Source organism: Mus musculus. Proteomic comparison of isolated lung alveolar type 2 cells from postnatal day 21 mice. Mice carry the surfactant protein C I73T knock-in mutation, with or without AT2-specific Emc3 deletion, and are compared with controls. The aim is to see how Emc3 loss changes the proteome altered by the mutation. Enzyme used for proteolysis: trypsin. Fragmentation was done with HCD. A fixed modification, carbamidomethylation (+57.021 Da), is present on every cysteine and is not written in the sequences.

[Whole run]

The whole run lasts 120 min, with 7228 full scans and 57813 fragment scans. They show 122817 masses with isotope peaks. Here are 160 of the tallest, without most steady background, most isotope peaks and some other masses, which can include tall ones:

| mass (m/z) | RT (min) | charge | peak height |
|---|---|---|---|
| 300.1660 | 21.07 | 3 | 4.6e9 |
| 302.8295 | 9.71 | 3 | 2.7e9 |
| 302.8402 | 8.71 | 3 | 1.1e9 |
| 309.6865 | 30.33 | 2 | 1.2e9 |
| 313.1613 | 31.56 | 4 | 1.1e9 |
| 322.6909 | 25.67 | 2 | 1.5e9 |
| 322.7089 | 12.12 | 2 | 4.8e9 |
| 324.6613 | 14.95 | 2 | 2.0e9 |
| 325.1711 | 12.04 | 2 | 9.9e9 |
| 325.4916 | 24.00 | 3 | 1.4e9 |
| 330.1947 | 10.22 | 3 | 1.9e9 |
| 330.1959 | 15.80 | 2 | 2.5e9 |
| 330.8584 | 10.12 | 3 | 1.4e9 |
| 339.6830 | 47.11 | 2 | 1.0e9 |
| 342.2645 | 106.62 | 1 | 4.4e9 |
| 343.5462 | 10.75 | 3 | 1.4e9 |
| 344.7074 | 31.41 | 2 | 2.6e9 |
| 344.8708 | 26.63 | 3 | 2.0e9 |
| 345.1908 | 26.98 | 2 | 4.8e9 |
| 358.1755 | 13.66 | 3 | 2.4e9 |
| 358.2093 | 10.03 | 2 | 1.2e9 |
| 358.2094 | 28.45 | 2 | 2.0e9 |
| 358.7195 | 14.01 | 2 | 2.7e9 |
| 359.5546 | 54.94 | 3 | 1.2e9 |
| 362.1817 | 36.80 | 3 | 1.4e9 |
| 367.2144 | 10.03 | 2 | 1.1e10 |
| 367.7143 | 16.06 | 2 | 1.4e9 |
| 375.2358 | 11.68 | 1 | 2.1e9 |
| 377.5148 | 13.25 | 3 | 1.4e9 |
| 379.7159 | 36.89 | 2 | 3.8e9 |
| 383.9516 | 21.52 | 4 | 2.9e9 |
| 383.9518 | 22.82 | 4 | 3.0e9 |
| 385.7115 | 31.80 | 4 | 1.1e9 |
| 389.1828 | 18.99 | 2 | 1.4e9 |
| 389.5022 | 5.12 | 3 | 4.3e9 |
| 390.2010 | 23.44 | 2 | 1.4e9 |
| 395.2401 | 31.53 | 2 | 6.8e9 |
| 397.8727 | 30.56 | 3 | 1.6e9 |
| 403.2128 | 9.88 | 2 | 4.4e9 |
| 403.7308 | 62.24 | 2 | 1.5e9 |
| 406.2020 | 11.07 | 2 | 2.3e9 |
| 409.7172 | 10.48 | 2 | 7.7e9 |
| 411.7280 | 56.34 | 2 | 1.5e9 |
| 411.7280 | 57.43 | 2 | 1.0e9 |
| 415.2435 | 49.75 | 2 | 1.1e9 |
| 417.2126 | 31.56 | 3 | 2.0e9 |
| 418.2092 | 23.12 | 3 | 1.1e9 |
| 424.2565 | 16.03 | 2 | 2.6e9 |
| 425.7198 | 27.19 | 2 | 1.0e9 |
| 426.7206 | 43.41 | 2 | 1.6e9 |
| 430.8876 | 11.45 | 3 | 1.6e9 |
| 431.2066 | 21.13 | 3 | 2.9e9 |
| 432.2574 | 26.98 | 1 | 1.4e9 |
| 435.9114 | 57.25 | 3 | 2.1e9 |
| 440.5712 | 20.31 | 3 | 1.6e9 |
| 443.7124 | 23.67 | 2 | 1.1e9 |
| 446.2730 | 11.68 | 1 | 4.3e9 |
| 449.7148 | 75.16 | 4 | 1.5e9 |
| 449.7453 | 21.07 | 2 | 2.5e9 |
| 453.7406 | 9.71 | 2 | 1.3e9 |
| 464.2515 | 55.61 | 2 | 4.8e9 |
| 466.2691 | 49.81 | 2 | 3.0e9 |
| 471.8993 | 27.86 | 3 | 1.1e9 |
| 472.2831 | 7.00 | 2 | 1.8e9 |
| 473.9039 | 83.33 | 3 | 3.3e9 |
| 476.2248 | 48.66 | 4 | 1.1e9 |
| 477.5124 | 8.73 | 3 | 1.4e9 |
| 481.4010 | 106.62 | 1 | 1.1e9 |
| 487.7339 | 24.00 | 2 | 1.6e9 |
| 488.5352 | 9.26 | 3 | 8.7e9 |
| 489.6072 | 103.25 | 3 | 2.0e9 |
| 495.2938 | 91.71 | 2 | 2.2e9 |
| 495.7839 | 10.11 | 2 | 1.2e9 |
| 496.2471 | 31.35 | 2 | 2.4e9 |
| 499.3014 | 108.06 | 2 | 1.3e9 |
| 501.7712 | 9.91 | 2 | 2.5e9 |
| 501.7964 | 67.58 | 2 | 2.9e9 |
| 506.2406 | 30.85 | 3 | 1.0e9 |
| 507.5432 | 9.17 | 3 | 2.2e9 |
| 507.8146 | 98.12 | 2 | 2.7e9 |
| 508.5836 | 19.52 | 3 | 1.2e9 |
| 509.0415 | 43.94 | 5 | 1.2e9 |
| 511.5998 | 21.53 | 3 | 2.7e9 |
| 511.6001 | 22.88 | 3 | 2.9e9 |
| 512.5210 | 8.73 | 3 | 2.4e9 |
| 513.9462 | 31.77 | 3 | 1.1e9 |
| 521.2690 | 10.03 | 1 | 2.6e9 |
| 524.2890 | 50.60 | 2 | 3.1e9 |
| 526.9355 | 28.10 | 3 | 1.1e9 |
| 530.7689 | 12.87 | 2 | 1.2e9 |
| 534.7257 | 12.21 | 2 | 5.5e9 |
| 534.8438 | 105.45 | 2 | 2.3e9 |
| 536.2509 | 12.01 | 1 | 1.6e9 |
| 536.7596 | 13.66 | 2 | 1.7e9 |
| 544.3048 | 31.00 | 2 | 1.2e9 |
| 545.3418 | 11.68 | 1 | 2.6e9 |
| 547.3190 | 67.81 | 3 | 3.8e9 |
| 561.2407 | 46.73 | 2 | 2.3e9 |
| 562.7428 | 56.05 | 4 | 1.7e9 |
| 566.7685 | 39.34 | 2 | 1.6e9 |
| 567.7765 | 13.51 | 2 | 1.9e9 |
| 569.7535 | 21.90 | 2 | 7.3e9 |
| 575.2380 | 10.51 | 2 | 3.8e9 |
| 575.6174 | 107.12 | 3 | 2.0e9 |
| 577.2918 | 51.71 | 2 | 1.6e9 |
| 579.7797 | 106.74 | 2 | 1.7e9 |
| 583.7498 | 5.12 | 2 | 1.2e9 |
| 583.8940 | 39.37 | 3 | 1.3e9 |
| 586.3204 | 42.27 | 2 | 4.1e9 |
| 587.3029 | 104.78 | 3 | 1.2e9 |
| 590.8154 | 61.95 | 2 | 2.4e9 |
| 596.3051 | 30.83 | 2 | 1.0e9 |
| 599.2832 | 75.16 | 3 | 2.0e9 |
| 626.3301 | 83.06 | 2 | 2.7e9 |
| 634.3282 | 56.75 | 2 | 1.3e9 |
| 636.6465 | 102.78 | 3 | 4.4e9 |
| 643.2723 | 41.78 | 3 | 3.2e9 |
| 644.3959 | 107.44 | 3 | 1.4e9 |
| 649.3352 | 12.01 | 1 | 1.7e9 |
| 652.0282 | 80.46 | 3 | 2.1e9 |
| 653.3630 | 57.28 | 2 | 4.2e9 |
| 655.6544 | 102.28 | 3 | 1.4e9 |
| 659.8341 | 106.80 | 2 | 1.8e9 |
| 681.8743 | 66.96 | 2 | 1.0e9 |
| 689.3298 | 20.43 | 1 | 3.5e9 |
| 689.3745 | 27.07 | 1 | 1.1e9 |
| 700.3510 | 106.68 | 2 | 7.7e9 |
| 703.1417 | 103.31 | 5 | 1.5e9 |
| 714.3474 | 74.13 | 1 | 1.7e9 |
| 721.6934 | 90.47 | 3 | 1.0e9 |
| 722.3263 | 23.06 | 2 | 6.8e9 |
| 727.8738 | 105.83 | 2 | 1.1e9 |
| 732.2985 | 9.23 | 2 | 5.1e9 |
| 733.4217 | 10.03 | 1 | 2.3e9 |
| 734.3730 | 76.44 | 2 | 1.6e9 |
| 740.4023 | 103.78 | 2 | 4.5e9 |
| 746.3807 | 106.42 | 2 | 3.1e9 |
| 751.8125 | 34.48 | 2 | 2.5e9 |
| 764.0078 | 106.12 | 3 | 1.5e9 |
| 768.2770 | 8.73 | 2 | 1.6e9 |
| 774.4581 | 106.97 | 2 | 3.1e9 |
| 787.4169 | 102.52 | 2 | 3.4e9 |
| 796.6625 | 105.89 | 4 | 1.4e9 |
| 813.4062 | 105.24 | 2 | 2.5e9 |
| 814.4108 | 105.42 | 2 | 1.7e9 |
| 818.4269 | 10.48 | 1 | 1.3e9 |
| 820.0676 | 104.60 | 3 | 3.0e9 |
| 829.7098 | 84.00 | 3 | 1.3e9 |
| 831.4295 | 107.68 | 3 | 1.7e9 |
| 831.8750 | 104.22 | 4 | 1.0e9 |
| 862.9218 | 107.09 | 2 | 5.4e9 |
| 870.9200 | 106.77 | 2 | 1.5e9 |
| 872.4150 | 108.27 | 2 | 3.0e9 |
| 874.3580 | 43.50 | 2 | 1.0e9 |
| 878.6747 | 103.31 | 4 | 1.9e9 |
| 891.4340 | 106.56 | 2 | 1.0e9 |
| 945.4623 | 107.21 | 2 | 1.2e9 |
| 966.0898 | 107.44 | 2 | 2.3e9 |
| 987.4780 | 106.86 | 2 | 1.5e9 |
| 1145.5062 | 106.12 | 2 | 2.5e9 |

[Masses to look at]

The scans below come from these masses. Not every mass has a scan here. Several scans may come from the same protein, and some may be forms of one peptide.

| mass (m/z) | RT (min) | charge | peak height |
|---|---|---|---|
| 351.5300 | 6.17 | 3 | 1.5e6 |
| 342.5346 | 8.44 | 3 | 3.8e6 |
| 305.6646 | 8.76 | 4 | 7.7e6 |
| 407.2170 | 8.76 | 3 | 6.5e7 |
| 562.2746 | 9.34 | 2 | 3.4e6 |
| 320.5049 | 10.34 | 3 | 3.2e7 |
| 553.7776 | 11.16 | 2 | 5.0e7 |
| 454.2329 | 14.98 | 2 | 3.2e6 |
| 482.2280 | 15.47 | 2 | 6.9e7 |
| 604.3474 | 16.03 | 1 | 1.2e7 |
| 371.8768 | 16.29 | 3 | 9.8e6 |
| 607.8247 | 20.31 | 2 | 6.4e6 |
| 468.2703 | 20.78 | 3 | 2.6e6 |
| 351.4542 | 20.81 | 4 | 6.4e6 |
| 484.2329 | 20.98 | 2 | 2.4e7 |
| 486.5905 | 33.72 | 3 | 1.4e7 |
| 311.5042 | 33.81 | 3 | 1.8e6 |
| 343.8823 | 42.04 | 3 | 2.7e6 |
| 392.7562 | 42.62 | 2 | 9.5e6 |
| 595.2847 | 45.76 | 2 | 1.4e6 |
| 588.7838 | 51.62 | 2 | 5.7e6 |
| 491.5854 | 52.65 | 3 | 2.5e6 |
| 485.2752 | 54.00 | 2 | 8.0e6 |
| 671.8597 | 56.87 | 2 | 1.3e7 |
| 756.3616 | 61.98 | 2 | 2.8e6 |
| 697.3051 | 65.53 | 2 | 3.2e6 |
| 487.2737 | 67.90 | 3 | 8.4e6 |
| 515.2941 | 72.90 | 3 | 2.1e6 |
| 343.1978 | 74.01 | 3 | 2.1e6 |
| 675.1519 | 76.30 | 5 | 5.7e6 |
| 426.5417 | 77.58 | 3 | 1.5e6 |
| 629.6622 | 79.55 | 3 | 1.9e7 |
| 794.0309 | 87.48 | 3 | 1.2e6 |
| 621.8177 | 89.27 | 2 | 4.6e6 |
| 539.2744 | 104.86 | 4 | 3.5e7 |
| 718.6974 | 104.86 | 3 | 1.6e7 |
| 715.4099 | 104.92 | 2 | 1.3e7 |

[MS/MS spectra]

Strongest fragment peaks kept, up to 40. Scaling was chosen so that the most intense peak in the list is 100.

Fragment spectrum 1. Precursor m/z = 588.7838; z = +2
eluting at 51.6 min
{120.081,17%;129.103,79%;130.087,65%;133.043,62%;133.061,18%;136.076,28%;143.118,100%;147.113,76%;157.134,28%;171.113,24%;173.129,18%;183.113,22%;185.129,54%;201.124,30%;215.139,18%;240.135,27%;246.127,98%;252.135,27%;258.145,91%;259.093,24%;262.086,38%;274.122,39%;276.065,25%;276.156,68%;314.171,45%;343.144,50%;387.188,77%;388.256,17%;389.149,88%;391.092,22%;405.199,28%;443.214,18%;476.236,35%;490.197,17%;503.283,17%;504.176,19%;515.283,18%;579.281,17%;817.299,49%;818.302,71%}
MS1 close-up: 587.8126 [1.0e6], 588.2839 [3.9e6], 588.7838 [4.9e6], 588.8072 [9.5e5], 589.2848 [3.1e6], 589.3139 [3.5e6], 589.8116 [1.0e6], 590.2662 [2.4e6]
Explained peaks:
  129.103 y(1)-18
  130.087 y(1)-17
  133.043 Imm-C(cam)
  143.118 a(2)
  147.113 y(1)
  171.113 b(2)
  258.145 a(3)
  388.256 y(3)
  389.149 internal LDC
  391.092 internal DCD
  503.283 y(4)
  504.176 internal LDCD
Rank 1: GLDCDIDIQK [90%]
Protein: Tyrosine-protein phosphatase non-receptor type 6 (Ptpn6, P29351)

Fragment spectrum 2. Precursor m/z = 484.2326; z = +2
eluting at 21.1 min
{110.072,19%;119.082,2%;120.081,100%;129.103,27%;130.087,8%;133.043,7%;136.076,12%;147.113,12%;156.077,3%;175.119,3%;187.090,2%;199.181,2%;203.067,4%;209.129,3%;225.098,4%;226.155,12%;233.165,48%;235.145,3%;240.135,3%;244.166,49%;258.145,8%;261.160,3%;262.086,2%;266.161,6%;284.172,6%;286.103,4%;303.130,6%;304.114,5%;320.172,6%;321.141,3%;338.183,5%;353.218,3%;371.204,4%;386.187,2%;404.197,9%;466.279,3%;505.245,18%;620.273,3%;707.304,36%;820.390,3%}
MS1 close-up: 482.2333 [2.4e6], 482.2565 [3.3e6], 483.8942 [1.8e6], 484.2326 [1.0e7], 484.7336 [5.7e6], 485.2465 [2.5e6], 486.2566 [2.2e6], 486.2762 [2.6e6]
Explained peaks:
  120.081 Imm-F
  129.103 y(1)-18
  130.087 y(1)-17
  133.043 Imm-C(cam)
  147.113 y(1)
  203.067 internal SD
  226.155 y(2)-18
  233.165 a(2)
  244.166 y(2)
  261.160 b(2)
  262.086 internal TC
  286.103 internal SDT-18
  304.114 internal SDT
  386.187 y(3)-18
  404.197 y(3)
  505.245 y(4)
  620.273 y(5)
  707.304 y(6)
  820.390 y(7)
Rank 1: FISDTCPK [99%]
Protein: CD9 antigen (Cd9, P40240)

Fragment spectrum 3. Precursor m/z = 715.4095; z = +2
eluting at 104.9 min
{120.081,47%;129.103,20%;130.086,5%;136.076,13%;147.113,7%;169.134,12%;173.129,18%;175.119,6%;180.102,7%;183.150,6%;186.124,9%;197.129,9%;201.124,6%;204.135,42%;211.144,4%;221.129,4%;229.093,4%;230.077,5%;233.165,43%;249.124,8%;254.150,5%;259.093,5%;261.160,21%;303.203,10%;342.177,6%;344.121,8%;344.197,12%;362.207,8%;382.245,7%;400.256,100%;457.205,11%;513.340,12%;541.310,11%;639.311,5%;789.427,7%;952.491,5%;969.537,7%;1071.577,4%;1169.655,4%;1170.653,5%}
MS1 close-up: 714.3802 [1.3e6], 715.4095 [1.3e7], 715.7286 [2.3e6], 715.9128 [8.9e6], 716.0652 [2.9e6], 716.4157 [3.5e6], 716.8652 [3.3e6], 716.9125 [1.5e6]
Explained peaks:
  120.081 Imm-F
  129.103 y(1)-18
  130.086 y(1)-17
  147.113 y(1)
  169.134 internal PV-28
  173.129 internal TV-28
  183.150 internal LP-28
  186.124 y(2)-18
  197.129 internal PV
  201.124 internal TV
  204.135 y(2)
  211.144 internal LP
  221.129 internal FT-28
  229.093 internal NN
  230.077 internal DN
  233.165 a(2)
  249.124 internal FT
  254.150 internal PVG
  261.160 b(2)
  303.203 y(3)
  342.177 internal NNL
  344.121 internal DNN
  344.197 b(3)-18
  362.207 b(3)
  382.245 y(4)-18
  400.256 y(4)
  457.205 internal DNNL
  513.340 y(5)
  969.537 y(9)
  1169.655 y(11)
  1170.653 y(11)+i
Rank 1: IFTVDNNLLPVGK [99%]
Protein: Complement C3 (C3, P01027)

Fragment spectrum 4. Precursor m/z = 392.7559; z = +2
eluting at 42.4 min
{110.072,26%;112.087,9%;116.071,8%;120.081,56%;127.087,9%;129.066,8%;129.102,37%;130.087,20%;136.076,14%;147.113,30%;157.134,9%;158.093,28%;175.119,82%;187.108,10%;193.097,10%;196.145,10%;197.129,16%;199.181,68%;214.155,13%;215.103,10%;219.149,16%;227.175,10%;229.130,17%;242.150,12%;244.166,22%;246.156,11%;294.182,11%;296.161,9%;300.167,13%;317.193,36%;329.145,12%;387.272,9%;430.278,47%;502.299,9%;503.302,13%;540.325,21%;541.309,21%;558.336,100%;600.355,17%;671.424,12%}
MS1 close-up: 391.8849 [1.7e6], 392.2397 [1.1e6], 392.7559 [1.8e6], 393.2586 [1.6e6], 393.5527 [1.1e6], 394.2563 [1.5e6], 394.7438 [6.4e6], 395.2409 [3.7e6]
Explained peaks:
  112.087 Imm-R-17
  158.093 y(1)-17
  175.119 y(1)
  199.181 a(2)
  214.155 internal IQ-28
  227.175 b(2)
  229.130 y(2)-17
  242.150 internal IQ
  246.156 y(2)
  300.167 y(3)-17
  317.193 y(3)
  430.278 y(4)
  541.309 y(5)-17
  558.336 y(5)
  671.424 y(6)
Rank 1: LIQIAAR [95%]
Protein: Heterogeneous nuclear ribonucleoprotein U-like protein 1 (Hnrnpul1, Q8VDM6)

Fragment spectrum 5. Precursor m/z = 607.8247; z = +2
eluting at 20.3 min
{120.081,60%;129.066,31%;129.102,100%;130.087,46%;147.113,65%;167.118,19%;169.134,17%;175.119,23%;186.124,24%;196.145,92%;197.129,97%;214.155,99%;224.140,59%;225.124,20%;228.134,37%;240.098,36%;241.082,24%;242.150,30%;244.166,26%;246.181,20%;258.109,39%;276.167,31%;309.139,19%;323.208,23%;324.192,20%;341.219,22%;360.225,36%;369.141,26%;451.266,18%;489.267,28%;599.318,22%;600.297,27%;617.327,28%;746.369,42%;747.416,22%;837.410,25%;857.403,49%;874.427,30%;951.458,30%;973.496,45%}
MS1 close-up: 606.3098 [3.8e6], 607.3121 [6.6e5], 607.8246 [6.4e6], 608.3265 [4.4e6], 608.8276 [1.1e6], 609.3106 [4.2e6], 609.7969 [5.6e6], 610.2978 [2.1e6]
Explained peaks:
  129.102 y(1)-18
  130.087 y(1)-17
  147.113 y(1)
  214.155 a(2)
  224.140 b(2)-18
  225.124 b(2)-17
  228.134 internal VQ
  240.098 internal QE-18
  242.150 b(2)
  246.181 y(2)
  258.109 internal QE
  323.208 b(3)-18
  324.192 b(3)-17
  341.219 b(3)
  360.225 y(3)
  451.266 b(4)-18
  489.267 y(4)
  600.297 y(5)-17
  617.327 y(5)
  746.369 y(6)
  837.410 b(7)-18
  857.403 y(7)-17
  874.427 y(7)
  951.458 b(8)-18
  973.496 y(8)
Rank 1: QLVQEQENVK [99%]
Protein: Desmoplakin (Dsp, E9Q557)

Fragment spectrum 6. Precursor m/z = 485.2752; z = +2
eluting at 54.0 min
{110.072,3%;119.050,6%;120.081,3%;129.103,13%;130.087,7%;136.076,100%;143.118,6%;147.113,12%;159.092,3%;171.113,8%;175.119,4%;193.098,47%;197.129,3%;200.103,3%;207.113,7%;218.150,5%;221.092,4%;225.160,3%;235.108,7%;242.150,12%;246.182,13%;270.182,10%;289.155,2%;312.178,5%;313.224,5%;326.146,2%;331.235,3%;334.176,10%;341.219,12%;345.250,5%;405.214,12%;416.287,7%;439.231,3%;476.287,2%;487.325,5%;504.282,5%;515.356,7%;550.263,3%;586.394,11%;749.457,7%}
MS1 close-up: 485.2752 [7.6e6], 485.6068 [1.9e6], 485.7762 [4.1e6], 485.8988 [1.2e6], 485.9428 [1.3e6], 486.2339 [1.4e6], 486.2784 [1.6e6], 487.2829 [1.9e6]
Explained peaks:
  129.103 y(1)-18
  130.087 y(1)-17
  136.076 Imm-Y
  143.118 internal AV-28
  147.113 y(1)
  171.113 internal AV
  193.098 a(2)
  207.113 internal YA-28
  221.092 b(2)
  235.108 internal YA
  242.150 internal AVA
  246.182 y(2)
  270.182 internal VAV
  334.176 internal YAV
  341.219 internal AVAV
  345.250 y(3)
  405.214 internal YAVA
  416.287 y(4)
  515.356 y(5)
  586.394 y(6)
  749.457 y(7)
Rank 1: GYYAVAVVK [99%]
Protein: Serotransferrin (Tf, Q921I1)

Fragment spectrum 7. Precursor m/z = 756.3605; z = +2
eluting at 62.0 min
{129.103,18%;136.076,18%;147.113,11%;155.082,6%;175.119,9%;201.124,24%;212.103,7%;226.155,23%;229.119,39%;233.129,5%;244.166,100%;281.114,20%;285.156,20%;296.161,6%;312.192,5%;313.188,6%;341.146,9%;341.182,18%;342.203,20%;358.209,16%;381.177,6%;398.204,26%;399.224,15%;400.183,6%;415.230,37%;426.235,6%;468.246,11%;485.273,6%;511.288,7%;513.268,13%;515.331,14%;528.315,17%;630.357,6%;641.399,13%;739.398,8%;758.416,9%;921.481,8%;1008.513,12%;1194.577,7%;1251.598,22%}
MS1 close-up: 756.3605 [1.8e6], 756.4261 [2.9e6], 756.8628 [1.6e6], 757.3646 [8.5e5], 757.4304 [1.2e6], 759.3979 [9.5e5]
Explained peaks:
  136.076 Imm-Y
  175.119 y(1)
  233.129 a(2)
  515.331 y(4)
  630.357 y(5)
  758.416 y(6)
  921.481 y(7)
  1008.513 y(8)
  1194.577 y(10)
  1251.598 y(11)
Rank 1: YPGGESYQDLVQR [99%]
Protein: 6-phosphofructo-2-kinase/fructose-2,6-bisphosphatase 2 (Pfkfb2, P70265)

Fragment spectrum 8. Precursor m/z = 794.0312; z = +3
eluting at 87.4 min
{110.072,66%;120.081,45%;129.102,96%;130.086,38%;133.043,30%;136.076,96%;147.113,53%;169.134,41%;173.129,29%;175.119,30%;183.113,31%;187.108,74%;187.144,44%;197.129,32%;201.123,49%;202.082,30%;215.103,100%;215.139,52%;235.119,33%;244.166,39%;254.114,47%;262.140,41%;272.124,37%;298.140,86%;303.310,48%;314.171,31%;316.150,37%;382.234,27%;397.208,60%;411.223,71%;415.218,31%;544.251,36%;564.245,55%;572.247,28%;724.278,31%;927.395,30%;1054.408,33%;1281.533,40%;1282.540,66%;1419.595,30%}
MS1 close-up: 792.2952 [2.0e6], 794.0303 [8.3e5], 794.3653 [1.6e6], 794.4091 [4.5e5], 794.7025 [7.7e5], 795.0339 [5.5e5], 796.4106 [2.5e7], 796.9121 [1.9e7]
Explained peaks:
  110.072 Imm-H
  129.102 y(1)-18
  130.086 y(1)-17
  133.043 Imm-C(cam)
  136.076 Imm-Y
  147.113 y(1)
  173.129 internal VT-28
  183.113 internal VT-18
  187.108 a(2)
  187.144 internal TL-28
  197.129 internal TL-18
  201.123 internal VT
  215.103 b(2)
  215.139 internal TL
  254.114 y(4)(2+)
  262.140 y(2)
  272.124 internal PSS
  298.140 internal DVT-18
  314.171 b(3)
  316.150 internal DVT
  397.208 b(4)-18
  415.218 b(4)
  564.245 y(5)
  572.247 internal PSSYH
  724.278 y(6)
  1054.408 y(9)
  1281.533 y(12)
Rank 1: VDVTLPSSYHGAVCGLCGNMDK [90%]
Protein: Mucin-2 (Fcgbp, E9Q9C6)

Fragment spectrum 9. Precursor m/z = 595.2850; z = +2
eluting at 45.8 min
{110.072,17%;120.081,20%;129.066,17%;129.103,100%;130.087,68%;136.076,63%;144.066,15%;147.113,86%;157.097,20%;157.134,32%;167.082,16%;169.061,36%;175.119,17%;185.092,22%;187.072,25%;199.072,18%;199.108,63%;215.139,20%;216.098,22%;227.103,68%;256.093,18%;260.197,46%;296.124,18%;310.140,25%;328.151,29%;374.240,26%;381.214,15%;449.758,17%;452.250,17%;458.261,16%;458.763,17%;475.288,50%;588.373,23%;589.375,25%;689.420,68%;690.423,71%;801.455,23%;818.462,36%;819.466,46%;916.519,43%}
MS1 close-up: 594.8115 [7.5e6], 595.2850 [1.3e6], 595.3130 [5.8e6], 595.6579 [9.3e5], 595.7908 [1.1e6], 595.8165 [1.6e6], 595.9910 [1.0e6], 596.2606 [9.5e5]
Explained peaks:
  129.103 y(1)-18
  130.087 y(1)-17
  136.076 Imm-Y
  147.113 y(1)
  199.072 b(2)-18
  381.214 y(3)
  452.250 y(4)
Rank 1: DTVYCVAYAK [90%]
Protein: Intraflagellar transport protein 122 homolog (Ift122, Q6NWV3)

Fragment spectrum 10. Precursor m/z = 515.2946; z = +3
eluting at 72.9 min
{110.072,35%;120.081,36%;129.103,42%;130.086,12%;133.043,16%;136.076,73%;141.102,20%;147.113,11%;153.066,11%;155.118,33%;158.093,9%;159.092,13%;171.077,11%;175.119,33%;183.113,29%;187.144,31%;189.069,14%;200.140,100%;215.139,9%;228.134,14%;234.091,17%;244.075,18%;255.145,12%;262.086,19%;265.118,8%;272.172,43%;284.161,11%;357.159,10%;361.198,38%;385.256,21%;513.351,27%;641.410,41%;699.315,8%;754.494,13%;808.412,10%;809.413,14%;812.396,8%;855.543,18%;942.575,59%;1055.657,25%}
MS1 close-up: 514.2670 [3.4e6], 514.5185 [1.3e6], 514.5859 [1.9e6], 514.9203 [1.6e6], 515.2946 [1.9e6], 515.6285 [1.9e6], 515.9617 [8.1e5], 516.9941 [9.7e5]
Explained peaks:
  133.043 Imm-C(cam)
  158.093 y(1)-17
  175.119 y(1)
  187.144 internal TL-28
  200.140 a(2)
  215.139 internal TL
  228.134 b(2)
  234.091 internal CT-28
  244.075 internal CT-18
  255.145 y(2)-17
  262.086 internal CT
  272.172 y(2)
  385.256 y(3)
  513.351 y(4)
  641.410 y(5)
  754.494 y(6)
  855.543 y(7)
  942.575 y(8)
  1055.657 y(9)
Rank 1: NICTLSTIQKLPR [99%]
Protein: WD repeat domain phosphoinositide-interacting protein 1 (Wipi1, Q8R3E3)

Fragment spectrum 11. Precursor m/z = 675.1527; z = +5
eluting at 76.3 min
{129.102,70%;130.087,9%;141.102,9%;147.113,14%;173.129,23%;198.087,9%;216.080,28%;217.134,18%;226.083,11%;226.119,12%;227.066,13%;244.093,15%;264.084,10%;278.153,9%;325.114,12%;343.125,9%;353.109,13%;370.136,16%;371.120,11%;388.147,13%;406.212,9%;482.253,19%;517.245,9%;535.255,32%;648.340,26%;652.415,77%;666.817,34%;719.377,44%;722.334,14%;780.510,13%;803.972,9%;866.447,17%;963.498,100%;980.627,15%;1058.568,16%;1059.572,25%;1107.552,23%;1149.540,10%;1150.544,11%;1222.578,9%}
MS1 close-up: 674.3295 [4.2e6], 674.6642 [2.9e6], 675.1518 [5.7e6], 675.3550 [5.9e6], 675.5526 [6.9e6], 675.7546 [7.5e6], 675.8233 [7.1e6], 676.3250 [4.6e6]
Explained peaks:
  141.102 a(2)
  517.245 b(11)-18(2+)
  652.415 y(6)
  780.510 y(7)
  980.627 y(9)
Rank 1: APSRPPTGDDGGGGGKEETPTEGGALSLKPGLPIR [60%]; none of these [40%]
Protein: Lipopolysaccharide-responsive and beige-like anchor protein (Lrba, Q9ESE1), if the peptide is right
Probably mixed in: QDGSPFAIEQMK, charge 2, m/z 675.82; its peaks: y(1) 147.113, b(2) 244.093, y(2) 278.153, b(4) 388.147, y(3) 406.212, y(4) 535.255, y(5) 648.340, y(6) 719.377, y(7) 866.447, y(8) 963.498, y(10) 1107.552, y(11) 1222.578

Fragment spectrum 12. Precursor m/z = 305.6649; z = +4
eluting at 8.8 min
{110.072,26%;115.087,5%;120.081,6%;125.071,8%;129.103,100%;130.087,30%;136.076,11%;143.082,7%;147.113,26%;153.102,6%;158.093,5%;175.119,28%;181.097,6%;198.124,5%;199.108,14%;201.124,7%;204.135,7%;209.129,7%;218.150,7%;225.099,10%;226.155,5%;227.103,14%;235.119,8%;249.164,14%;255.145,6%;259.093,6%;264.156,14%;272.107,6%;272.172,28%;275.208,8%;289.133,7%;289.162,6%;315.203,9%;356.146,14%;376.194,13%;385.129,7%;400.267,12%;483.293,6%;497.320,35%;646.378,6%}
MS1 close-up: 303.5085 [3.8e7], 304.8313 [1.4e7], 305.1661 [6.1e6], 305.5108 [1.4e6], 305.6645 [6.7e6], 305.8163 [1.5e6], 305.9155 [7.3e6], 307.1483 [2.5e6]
Explained peaks:
  129.103 y(1)-18
  130.087 y(1)-17
  147.113 y(1)
  272.107 b(2)-17
  275.208 y(2)
  289.133 b(2)
  646.378 y(5)
Rank 1: KCSTPEEIKK [90%]
Protein: Destrin (Dstn, Q9R0P5)

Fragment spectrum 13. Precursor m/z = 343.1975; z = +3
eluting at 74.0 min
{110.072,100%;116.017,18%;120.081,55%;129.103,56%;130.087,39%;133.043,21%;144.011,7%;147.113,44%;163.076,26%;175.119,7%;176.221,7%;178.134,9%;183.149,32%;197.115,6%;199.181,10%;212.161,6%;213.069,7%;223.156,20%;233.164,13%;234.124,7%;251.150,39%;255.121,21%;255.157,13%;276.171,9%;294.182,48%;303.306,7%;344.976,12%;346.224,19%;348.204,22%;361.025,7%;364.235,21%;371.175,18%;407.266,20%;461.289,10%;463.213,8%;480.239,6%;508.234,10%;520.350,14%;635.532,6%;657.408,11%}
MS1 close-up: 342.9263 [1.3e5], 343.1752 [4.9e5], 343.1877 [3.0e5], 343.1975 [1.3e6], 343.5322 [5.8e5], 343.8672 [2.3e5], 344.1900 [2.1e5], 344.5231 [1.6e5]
Explained peaks:
  110.072 Imm-H
  120.081 Imm-F
  129.103 y(1)-18
  130.087 y(1)-17
  133.043 a(1)
  147.113 y(1)
  223.156 internal LH-28
  251.150 internal LH
  276.171 y(2)-18
  294.182 y(2)
  348.204 internal PLH
  364.235 internal LHI
  371.175 b(3)
  407.266 y(3)
  461.289 internal PLHI
  480.239 a(4)
  508.234 b(4)
  520.350 y(4)
  657.408 y(5)
Rank 1: CPLHIIFK [99%]
Protein: 6-phosphofructo-2-kinase/fructose-2,6-bisphosphatase 2 (Pfkfb2, P70265)

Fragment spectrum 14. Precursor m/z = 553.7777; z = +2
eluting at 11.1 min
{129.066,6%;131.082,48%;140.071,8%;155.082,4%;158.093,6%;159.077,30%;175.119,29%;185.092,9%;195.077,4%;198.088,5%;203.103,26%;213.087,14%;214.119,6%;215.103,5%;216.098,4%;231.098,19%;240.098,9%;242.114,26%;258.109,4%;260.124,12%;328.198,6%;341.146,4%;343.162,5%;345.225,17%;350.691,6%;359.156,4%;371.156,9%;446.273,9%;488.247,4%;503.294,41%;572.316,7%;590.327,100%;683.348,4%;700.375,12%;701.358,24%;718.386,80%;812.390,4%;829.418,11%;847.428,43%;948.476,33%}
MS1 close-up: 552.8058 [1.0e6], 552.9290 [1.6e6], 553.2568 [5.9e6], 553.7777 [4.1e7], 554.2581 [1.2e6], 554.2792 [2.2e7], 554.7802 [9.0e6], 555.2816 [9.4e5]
Explained peaks:
  131.082 a(2)
  158.093 y(1)-17
  159.077 b(2)
  175.119 y(1)
  198.088 internal QS-18
  203.103 internal TE-28
  213.087 internal TE-18
  216.098 internal QS
  231.098 internal TE
  240.098 internal EQ-18
  242.114 b(3)-18
  258.109 internal EQ
  260.124 b(3)
  328.198 y(3)-17
  341.146 internal TEQ-18
  345.225 y(3)
  350.691 y(7)-18(2+)
  359.156 internal TEQ
  371.156 b(4)-18
  446.273 y(4)
  503.294 y(5)
  572.316 y(6)-18
  590.327 y(6)
  700.375 y(7)-18
  701.358 y(7)-17
  718.386 y(7)
  829.418 y(8)-18
  847.428 y(8)
  948.476 y(9)
Rank 1: SATEQSGTGIR [99%]
Protein: Apoptosis-inducing factor 1, mitochondrial (Aifm1, Q9Z0X1)

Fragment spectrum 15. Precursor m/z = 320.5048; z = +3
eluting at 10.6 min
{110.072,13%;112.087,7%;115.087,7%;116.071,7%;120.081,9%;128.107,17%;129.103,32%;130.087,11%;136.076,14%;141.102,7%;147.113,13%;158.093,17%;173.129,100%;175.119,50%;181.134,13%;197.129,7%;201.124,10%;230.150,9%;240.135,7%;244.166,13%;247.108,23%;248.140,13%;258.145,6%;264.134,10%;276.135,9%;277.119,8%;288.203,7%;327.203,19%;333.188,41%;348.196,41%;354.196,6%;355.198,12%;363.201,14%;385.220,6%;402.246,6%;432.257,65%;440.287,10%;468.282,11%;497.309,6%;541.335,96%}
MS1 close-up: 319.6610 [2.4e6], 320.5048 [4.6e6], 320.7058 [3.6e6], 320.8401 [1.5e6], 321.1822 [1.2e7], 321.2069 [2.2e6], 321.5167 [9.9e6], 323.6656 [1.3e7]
Explained peaks:
  112.087 Imm-R-17
  158.093 y(1)-17
  175.119 y(1)
  230.150 a(2)
  240.135 b(2)-18
  258.145 b(2)
  288.203 y(2)
  385.220 y(3)-17
  402.246 y(3)
Rank 1: KEDSPNLR at M+1 [75%]; none of these [25%]
Protein: Glutathione S-transferase omega-1 (Gsto1, O09131), if the peptide is right

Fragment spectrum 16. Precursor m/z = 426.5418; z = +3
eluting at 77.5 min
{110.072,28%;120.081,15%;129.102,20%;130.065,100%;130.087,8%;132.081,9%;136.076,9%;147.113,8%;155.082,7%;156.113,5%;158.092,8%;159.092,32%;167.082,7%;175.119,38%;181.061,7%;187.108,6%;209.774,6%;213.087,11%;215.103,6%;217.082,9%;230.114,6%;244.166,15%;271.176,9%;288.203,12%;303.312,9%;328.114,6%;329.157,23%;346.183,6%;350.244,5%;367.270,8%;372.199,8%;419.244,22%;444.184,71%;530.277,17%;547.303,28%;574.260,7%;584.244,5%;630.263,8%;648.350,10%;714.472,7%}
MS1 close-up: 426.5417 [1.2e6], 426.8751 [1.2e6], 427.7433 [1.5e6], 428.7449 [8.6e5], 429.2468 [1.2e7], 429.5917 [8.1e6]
Explained peaks:
  158.092 y(1)-17
  159.092 Imm-W
  175.119 y(1)
  230.114 internal TQ
  271.176 y(2)-17
  288.203 y(2)
  329.157 b(3)
  419.244 y(3)
  444.184 b(4)
  530.277 y(4)-17
  547.303 y(4)
  630.263 b(5)
  648.350 y(5)
Rank 1: RGDDWTQMLR [99%]
Protein: Threonine synthase-like 2 (Thnsl2, Q80W22)

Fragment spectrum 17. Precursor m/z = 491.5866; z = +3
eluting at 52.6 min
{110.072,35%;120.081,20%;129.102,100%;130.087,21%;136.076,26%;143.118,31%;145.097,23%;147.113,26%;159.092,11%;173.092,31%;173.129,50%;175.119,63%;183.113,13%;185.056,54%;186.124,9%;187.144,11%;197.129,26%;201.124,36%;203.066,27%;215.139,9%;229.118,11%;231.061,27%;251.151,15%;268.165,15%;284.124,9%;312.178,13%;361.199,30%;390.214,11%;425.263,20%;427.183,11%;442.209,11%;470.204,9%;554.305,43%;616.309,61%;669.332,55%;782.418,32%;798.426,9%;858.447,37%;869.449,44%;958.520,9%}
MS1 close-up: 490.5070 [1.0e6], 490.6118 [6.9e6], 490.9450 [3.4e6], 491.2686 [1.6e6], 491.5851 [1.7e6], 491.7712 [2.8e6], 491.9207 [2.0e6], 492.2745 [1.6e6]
Explained peaks:
  129.102 y(1)-18
  130.087 y(1)-17
  147.113 y(1)
  159.092 Imm-W
  203.066 a(2)
  231.061 b(2)
  284.124 internal PEG
  390.214 y(3)
  427.183 b(4)-18
  470.204 internal PEGW
  616.309 y(5)
  858.447 y(8)
Rank 1: DDLTAVGGKPEGWK [90%]
Protein: Mucin-2 (Fcgbp, E9Q9C6)

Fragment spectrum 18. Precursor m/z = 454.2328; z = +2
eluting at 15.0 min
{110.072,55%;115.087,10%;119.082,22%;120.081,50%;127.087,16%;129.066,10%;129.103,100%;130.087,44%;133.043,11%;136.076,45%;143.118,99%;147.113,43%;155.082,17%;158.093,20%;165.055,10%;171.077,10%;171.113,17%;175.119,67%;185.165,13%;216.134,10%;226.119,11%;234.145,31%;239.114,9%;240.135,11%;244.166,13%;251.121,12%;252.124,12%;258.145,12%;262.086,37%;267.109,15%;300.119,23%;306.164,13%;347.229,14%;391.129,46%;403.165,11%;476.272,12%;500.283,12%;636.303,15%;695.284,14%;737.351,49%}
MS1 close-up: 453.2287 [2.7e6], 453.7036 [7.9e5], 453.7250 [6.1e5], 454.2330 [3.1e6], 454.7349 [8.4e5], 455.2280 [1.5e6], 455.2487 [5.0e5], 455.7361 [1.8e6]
Explained peaks:
  129.103 y(1)-18
  130.087 y(1)-17
  133.043 Imm-C(cam)
  143.118 a(2)
  147.113 y(1)
  171.113 b(2)
  216.134 y(2)-18
  234.145 y(2)
  244.166 a(3)
  347.229 y(3)
  391.129 internal TCE
  403.165 internal CEI
  476.272 y(4)
  636.303 y(5)
  737.351 y(6)
Rank 1: AVTCEISK [99%]
Protein: Tapasin-related protein (Tapbpl, Q8VD31)

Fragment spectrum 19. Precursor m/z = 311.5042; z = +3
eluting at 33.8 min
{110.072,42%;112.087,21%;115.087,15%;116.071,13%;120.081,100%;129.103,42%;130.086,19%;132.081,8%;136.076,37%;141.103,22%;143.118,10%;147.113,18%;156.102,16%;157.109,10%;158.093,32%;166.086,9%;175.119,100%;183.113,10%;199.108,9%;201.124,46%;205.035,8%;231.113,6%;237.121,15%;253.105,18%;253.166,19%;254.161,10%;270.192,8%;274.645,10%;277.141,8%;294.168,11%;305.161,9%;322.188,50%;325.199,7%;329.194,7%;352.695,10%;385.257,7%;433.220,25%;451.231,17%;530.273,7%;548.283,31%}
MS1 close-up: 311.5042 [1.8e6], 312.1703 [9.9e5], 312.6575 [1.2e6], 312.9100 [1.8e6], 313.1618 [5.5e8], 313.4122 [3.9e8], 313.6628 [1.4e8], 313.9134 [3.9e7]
Explained peaks:
  112.087 Imm-R-17
  120.081 Imm-F
  157.109 y(1)-18
  158.093 y(1)-17
  175.119 y(1)
  201.124 a(2)
  254.161 internal RP
  270.192 internal IR
  274.645 y(4)(2+)
  305.161 y(2)-17
  322.188 y(2)
  352.695 y(5)(2+)
  433.220 y(3)-18
  451.231 y(3)
  530.273 y(4)-18
  548.283 y(4)
Rank 1: DIRPEFR [99%]
Protein: Nuclear factor 1 X-type (Nfix, P70257)

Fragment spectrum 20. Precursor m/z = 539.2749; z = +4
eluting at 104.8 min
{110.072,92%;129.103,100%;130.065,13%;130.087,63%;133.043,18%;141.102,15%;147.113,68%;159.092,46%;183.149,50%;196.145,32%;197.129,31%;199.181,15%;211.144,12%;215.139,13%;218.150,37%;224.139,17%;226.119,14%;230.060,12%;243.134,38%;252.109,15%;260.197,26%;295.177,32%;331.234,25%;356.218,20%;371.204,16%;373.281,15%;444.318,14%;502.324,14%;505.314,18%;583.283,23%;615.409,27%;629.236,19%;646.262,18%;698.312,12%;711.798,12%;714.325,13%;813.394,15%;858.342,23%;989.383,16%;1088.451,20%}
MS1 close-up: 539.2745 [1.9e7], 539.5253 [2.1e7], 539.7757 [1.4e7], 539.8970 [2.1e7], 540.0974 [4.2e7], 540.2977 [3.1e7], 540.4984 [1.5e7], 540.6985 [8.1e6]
Explained peaks:
  110.072 Imm-H
  129.103 y(1)-18
  130.087 y(1)-17
  133.043 a(1)
  147.113 y(1)
  215.139 internal LE-28
  243.134 internal LE
  252.109 internal HN
  260.197 y(2)
  356.218 internal LEL
  371.204 internal DVR
  373.281 y(3)
  502.324 y(4)
  615.409 y(5)
  629.236 b(5)-17
  646.262 b(5)
  711.798 b(12)-18(2+)
  858.342 b(7)
  989.383 b(8)
  1088.451 b(9)
Rank 1: CDVRDPDMVHNTVLELIK [99%]
Protein: 2,4-dienoyl-CoA reductase [(3E)-enoyl-CoA-producing], mitochondrial (Decr1, Q9CQ62)

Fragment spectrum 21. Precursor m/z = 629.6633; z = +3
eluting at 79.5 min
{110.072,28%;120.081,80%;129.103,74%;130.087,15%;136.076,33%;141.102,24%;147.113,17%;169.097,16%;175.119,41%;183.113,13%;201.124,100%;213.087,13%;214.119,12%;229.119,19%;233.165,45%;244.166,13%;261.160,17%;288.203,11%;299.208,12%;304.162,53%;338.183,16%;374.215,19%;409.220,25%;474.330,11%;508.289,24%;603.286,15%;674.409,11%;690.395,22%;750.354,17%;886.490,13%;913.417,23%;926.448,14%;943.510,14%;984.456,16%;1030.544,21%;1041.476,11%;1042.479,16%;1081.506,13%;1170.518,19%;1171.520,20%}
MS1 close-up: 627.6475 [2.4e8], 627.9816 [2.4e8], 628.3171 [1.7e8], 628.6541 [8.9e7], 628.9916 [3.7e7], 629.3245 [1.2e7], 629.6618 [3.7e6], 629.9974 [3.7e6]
Explained peaks:
  110.072 Imm-H
  120.081 Imm-F
  129.103 y(1)-18
  130.087 y(1)-17
  147.113 y(1)
  474.330 y(4)
  674.409 y(6)
  886.490 y(8)
  943.510 y(9)
  1030.544 y(10)
Rank 1: WFHRDLSGPDAETLLK at M+2 [90%]
Protein: Tyrosine-protein phosphatase non-receptor type 6 (Ptpn6, P29351)

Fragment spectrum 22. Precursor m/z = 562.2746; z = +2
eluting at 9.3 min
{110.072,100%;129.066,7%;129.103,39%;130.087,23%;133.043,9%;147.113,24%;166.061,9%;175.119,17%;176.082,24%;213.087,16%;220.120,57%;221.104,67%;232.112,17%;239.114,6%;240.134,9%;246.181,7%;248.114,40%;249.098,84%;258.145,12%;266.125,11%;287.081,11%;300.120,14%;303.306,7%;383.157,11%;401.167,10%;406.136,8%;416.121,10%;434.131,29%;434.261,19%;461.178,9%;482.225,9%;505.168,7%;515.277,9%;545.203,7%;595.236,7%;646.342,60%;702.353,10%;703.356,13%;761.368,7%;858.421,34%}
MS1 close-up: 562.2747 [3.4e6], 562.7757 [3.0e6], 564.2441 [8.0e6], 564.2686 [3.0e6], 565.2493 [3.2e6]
Explained peaks:
  110.072 Imm-H
  129.103 y(1)-18
  130.087 y(1)-17
  147.113 y(1)
  213.087 internal PD
  246.181 y(2)
  248.114 b(2)-18
  249.098 b(2)-17
  266.125 b(2)
  300.120 internal PDS
  401.167 internal PDST
  434.261 y(4)
  461.178 b(4)-17
  646.342 y(6)
  761.368 y(7)
  858.421 y(8)
Rank 1: QHPDPDSTVK [99%]
Protein: Lipopolysaccharide-responsive and beige-like anchor protein (Lrba, Q9ESE1)

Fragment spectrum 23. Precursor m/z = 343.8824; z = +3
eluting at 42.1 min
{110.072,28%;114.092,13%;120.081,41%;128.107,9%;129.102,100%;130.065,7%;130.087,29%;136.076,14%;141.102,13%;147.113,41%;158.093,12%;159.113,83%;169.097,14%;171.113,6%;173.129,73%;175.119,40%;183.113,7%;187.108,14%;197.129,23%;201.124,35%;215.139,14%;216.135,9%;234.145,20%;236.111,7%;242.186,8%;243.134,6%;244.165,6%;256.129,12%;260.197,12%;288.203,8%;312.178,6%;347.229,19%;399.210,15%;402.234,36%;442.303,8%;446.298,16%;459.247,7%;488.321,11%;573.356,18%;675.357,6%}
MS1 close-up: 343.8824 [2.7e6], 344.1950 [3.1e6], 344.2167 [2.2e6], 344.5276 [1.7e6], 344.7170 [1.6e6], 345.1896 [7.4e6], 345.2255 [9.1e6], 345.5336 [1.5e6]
Explained peaks:
  129.102 y(1)-18
  130.087 y(1)-17
  147.113 y(1)
  159.113 a(2)
  169.097 b(2)-18
  187.108 b(2)
  216.135 y(2)-18
  234.145 y(2)
  256.129 b(3)-18
  402.234 y(4)
  442.303 internal SIKI
Rank 1: SVSIKIPASK [90%]
Protein: Complement C3 (C3, P01027)

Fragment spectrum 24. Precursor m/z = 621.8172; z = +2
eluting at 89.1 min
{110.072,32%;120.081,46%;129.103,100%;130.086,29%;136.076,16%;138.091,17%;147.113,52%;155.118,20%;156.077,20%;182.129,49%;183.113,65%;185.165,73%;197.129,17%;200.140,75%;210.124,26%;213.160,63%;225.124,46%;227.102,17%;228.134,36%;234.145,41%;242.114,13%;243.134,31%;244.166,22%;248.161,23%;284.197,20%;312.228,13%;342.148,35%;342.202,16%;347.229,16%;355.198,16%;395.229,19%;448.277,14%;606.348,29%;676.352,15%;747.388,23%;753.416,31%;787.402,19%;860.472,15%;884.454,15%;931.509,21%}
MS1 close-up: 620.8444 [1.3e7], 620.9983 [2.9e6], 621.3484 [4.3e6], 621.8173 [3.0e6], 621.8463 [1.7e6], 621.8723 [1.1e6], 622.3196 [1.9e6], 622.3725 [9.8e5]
Explained peaks:
  120.081 Imm-F
  129.103 y(1)-18
  130.086 y(1)-17
  147.113 y(1)
  200.140 a(2)
  210.124 b(2)-18
  228.134 b(2)
  234.145 y(2)
  342.148 b(3)-17
  347.229 y(3)
  448.277 y(4)
  606.348 y(6)
  753.416 y(7)
  884.454 y(8)
Rank 1: QVMMFSATLSK [99%]
Protein: Spliceosome RNA helicase Ddx39b (Ddx39b, Q9Z1N5)

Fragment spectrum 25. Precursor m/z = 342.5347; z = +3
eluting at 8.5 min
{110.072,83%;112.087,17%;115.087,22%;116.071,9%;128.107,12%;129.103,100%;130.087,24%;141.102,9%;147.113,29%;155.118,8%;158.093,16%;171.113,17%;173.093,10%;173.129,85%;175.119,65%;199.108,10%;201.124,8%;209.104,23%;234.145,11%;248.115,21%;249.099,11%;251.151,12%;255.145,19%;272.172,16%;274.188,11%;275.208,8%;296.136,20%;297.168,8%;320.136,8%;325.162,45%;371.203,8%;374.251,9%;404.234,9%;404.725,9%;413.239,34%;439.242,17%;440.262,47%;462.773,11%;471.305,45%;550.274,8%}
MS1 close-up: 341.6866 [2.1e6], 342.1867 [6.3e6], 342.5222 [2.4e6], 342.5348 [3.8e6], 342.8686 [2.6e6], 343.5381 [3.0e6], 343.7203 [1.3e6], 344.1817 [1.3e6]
Explained peaks:
  112.087 Imm-R-17
  158.093 y(1)-17
  173.129 a(2)
  175.119 y(1)
  201.124 b(2)
  255.145 y(2)-17
  272.172 y(2)
  404.234 y(7)-18(2+)
  404.725 y(7)-17(2+)
  413.239 y(7)(2+)
  440.262 y(4)
  462.773 y(8)(2+)
Rank 1: TVQTRPAPR [99%]
Protein: Spindle and centriole-associated protein 1 (Spice1, Q8C804)

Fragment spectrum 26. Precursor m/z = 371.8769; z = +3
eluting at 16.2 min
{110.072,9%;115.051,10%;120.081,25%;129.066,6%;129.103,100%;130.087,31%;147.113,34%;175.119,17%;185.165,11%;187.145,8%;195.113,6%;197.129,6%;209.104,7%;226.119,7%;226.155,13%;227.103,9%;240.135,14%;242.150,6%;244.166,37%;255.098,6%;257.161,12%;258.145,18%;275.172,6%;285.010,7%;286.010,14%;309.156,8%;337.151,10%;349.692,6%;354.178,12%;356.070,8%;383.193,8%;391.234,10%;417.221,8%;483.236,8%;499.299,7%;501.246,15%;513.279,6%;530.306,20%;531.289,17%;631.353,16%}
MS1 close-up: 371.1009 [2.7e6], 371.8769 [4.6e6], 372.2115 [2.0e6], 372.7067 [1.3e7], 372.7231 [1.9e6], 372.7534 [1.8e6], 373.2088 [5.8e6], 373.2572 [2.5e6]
Explained peaks:
  129.103 y(1)-18
  130.087 y(1)-17
  147.113 y(1)
  417.221 y(3)-17
  530.306 y(4)-17
  631.353 y(5)-17
Rank 1: SPSPPTLMRK [60%]; none of these [40%]
Protein: Solute carrier family 11 (proton-coupled divalent metal ion transporters), member 2 (Slc11a2, D6RGP0), if the peptide is right

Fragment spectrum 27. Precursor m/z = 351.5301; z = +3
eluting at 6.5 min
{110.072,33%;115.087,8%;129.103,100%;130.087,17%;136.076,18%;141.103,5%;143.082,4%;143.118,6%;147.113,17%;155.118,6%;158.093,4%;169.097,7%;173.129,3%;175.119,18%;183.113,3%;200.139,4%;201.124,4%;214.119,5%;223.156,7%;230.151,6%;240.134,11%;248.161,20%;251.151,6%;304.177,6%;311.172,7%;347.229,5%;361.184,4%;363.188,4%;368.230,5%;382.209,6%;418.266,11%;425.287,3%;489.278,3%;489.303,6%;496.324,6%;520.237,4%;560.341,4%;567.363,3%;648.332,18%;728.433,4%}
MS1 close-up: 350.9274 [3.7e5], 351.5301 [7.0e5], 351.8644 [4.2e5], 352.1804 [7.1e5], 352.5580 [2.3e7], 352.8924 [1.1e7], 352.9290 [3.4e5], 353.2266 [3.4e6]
Explained peaks:
  129.103 y(1)-18
  130.087 y(1)-17
  136.076 Imm-Y
  147.113 y(1)
  311.172 b(5)(2+)
  489.278 b(4)-17
  648.332 y(5)
Rank 1: IYKTDREK [90%]
Protein: Ubiquitin-conjugating enzyme E2 D2 (Ube2d2, P62838)

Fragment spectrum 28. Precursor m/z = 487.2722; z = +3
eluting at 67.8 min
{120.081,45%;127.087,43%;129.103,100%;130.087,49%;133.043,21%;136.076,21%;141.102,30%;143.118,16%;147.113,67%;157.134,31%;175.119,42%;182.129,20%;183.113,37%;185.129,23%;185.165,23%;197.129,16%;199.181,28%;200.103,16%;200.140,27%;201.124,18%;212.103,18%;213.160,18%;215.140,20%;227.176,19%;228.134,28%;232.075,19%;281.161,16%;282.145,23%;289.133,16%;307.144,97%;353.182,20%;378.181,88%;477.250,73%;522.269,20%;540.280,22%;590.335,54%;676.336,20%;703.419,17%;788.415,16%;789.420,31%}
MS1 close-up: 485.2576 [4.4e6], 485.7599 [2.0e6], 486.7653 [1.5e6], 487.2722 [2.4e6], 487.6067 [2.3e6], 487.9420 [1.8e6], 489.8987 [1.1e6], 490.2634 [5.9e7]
Explained peaks:
  129.103 y(1)-18
  130.087 y(1)-17
  133.043 Imm-C(cam)
  147.113 y(1)
  185.165 internal LV-28
  199.181 internal LL-28
  200.103 internal AQ
  200.140 a(2)
  213.160 internal LV
  227.176 internal LL
  228.134 b(2)
  232.075 internal AC
  281.161 b(3)-18
  282.145 b(3)-17
  289.133 y(2)-18
  307.144 y(2)
  353.182 b(4)-17
  378.181 y(3)
  477.250 y(4)
  540.280 b(6)-18
  590.335 y(5)
  703.419 y(6)
Rank 1: QVAASTAQLLVACK [99%]
Protein: Talin-1 (Tln1, P26039) (or a close relative)

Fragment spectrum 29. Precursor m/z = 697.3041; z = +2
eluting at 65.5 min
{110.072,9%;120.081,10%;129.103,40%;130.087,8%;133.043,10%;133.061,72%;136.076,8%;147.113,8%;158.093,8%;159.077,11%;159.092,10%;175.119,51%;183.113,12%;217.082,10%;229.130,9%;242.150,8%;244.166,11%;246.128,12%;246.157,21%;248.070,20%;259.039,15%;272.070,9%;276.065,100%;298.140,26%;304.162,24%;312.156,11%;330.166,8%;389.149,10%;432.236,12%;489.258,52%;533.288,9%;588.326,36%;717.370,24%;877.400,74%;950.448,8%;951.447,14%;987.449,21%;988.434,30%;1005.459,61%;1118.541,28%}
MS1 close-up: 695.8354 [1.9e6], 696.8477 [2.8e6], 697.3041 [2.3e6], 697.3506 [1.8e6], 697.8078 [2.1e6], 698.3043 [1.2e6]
Explained peaks:
  133.043 Imm-C(cam)
  158.093 y(1)-17
  159.092 Imm-W
  175.119 y(1)
  229.130 y(2)-17
  242.150 internal IQ
  246.157 y(2)
  248.070 a(2)
  276.065 b(2)
  389.149 b(3)
  432.236 y(3)
  489.258 y(4)
  588.326 y(5)
  717.370 y(6)
  877.400 y(7)
  987.449 y(8)-18
  988.434 y(8)-17
  1005.459 y(8)
  1118.541 y(9)
Rank 1: DCIQCEVGWAR [99%]
Protein: Protein disulfide isomerase Creld2 (Creld2, Q9CYA0)

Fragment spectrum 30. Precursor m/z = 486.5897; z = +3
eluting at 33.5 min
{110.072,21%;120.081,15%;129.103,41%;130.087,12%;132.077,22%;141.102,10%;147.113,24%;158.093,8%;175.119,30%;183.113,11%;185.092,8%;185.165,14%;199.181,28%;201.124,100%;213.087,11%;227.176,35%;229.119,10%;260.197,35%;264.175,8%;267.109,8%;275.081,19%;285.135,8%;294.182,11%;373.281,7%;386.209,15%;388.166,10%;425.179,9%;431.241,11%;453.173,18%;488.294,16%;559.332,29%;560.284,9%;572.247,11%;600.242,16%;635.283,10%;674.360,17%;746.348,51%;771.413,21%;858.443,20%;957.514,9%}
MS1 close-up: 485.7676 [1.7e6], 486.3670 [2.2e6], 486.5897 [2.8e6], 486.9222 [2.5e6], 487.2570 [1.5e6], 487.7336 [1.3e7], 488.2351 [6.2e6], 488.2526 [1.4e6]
Explained peaks:
  158.093 y(1)-17
  175.119 y(1)
  275.081 b(2)
  386.209 y(8)(2+)
  388.166 b(3)
  488.294 y(5)
  559.332 y(6)
  674.360 y(7)
  771.413 y(8)
  858.443 y(9)
  957.514 y(10)
Rank 1: NCIIVSPDAGGAKR [99%]
Protein: Ribose-phosphate pyrophosphokinase 2 (Prps2, Q9CS42)

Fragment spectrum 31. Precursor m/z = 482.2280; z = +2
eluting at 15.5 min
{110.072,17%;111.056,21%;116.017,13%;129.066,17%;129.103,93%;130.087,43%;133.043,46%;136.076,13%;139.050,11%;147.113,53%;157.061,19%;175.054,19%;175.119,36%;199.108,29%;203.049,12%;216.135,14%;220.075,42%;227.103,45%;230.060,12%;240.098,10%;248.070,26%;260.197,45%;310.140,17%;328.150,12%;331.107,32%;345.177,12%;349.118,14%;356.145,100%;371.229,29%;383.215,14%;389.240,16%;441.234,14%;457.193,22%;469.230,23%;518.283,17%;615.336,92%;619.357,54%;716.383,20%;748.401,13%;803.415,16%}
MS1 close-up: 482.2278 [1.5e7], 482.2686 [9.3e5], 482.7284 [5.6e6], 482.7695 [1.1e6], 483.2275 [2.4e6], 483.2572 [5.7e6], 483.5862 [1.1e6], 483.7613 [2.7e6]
Explained peaks:
  129.103 y(1)-18
  130.087 y(1)-17
  133.043 a(1)
  147.113 y(1)
  199.108 internal TP
  220.075 a(2)
  227.103 internal PE
  230.060 b(2)-18
  248.070 b(2)
  260.197 y(2)
  310.140 internal TPE-18
  328.150 internal TPE
  331.107 b(3)-18
  349.118 b(3)
  356.145 internal PEE
  371.229 y(3)-18
  389.240 y(3)
  457.193 internal TPEE
  469.230 internal PEEI
  518.283 y(4)
  615.336 y(5)
  716.383 y(6)
  803.415 y(7)
Rank 1: CSTPEEIK [99%]
Protein: Destrin (Dstn, Q9R0P5)

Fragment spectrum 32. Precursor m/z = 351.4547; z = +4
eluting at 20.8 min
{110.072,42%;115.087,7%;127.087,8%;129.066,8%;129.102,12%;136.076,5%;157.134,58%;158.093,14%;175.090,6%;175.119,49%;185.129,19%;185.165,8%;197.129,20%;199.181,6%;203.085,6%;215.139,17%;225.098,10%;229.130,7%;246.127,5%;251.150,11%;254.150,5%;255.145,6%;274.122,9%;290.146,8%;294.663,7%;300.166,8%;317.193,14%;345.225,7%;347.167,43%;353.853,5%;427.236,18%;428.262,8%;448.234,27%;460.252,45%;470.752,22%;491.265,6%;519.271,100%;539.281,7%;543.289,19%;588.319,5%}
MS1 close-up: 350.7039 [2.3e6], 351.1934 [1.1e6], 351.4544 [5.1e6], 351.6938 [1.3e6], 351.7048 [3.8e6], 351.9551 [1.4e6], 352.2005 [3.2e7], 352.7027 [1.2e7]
Explained peaks:
  110.072 Imm-H
  158.093 y(1)-17
  175.119 y(1)
  185.165 a(2)
  255.145 y(2)-17
  427.236 y(8)(2+)
  470.752 y(9)(2+)
  539.281 y(10)(2+)
  543.289 y(5)
Rank 1: VLLHSPGRPSSPR [90%]
Protein: PDZ and LIM domain protein 2 (Pdlim2, Q8R1G6)

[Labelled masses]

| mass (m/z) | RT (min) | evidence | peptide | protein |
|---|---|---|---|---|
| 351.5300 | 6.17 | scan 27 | IYKTDREK | Ube2d2 |
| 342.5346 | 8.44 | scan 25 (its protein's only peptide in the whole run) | TVQTRPAPR | Spice1 (rests on one peptide) |
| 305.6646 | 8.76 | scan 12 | KCSTPEEIKK | Dstn |
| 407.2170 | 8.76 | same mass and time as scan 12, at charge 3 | KCSTPEEIKK | Dstn |
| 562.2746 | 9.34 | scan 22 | QHPDPDSTVK | Lrba |
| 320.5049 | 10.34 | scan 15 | KEDSPNLR at M+1 (uncertain) | Gsto1, if the peptide is right |
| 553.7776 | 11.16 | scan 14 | SATEQSGTGIR | Aifm1 |
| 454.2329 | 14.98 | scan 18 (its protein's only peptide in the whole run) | AVTCEISK | Tapbpl (rests on one peptide) |
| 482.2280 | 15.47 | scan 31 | CSTPEEIK | Dstn |
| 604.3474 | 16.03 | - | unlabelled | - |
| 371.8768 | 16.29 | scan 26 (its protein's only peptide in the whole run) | SPSPPTLMRK (uncertain) | Slc11a2, if the peptide is right (rests on one peptide) |
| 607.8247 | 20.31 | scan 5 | QLVQEQENVK | Dsp |
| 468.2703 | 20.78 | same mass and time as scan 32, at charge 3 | VLLHSPGRPSSPR | Pdlim2 |
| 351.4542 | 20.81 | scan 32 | VLLHSPGRPSSPR | Pdlim2 |
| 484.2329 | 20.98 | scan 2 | FISDTCPK | Cd9 |
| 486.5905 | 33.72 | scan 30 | NCIIVSPDAGGAKR | Prps2 |
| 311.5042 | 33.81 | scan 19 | DIRPEFR | Nfix |
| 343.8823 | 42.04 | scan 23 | SVSIKIPASK | C3 |
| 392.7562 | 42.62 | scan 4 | LIQIAAR | Hnrnpul1 |
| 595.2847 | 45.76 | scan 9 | DTVYCVAYAK | Ift122 |
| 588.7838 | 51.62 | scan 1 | GLDCDIDIQK | Ptpn6 |
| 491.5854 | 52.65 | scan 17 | DDLTAVGGKPEGWK | Fcgbp |
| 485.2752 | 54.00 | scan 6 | GYYAVAVVK | Tf |
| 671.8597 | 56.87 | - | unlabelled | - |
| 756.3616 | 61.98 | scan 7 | YPGGESYQDLVQR | Pfkfb2 |
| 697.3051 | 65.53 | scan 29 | DCIQCEVGWAR | Creld2 |
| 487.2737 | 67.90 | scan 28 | QVAASTAQLLVACK | Tln1 (or a close relative) |
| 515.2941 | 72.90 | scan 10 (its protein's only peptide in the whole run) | NICTLSTIQKLPR | Wipi1 (rests on one peptide) |
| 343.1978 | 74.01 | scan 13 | CPLHIIFK | Pfkfb2 |
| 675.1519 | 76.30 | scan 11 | APSRPPTGDDGGGGGKEETPTEGGALSLKPGLPIR (uncertain) | Lrba, if the peptide is right |
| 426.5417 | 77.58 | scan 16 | RGDDWTQMLR | Thnsl2 |
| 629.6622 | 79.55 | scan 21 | WFHRDLSGPDAETLLK at M+2 | Ptpn6 |
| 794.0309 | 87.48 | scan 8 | VDVTLPSSYHGAVCGLCGNMDK | Fcgbp |
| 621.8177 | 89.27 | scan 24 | QVMMFSATLSK | Ddx39b |
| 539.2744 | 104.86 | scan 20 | CDVRDPDMVHNTVLELIK | Decr1 |
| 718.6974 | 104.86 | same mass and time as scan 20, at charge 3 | CDVRDPDMVHNTVLELIK | Decr1 |
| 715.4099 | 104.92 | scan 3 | IFTVDNNLLPVGK | C3 |

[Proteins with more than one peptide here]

- Scans 1 and 21: 2 peptides of Tyrosine-protein phosphatase non-receptor type 6 (Ptpn6, P29351). These scans cover residues 4-19 and 477-486 of its 595 residues.
- Scans 3 and 23: 2 peptides of Complement C3 (C3, P01027). These scans cover residues 86-95 and 150-162 of its 1663 residues.
- Scans 7 and 13: 2 peptides of 6-phosphofructo-2-kinase/fructose-2,6-bisphosphatase 2 (Pfkfb2, P70265). These scans cover residues 363-375 and 418-425 of its 519 residues.
- Scans 8 and 17: 2 peptides of Mucin-2 (Fcgbp, E9Q9C6). These scans cover residues 1379-1400 and 1800-1813 of its 2583 residues.
- Scans 12 and 31: 2 peptides of Destrin (Dstn, Q9R0P5). These scans cover residues 22-31 of its 165 residues.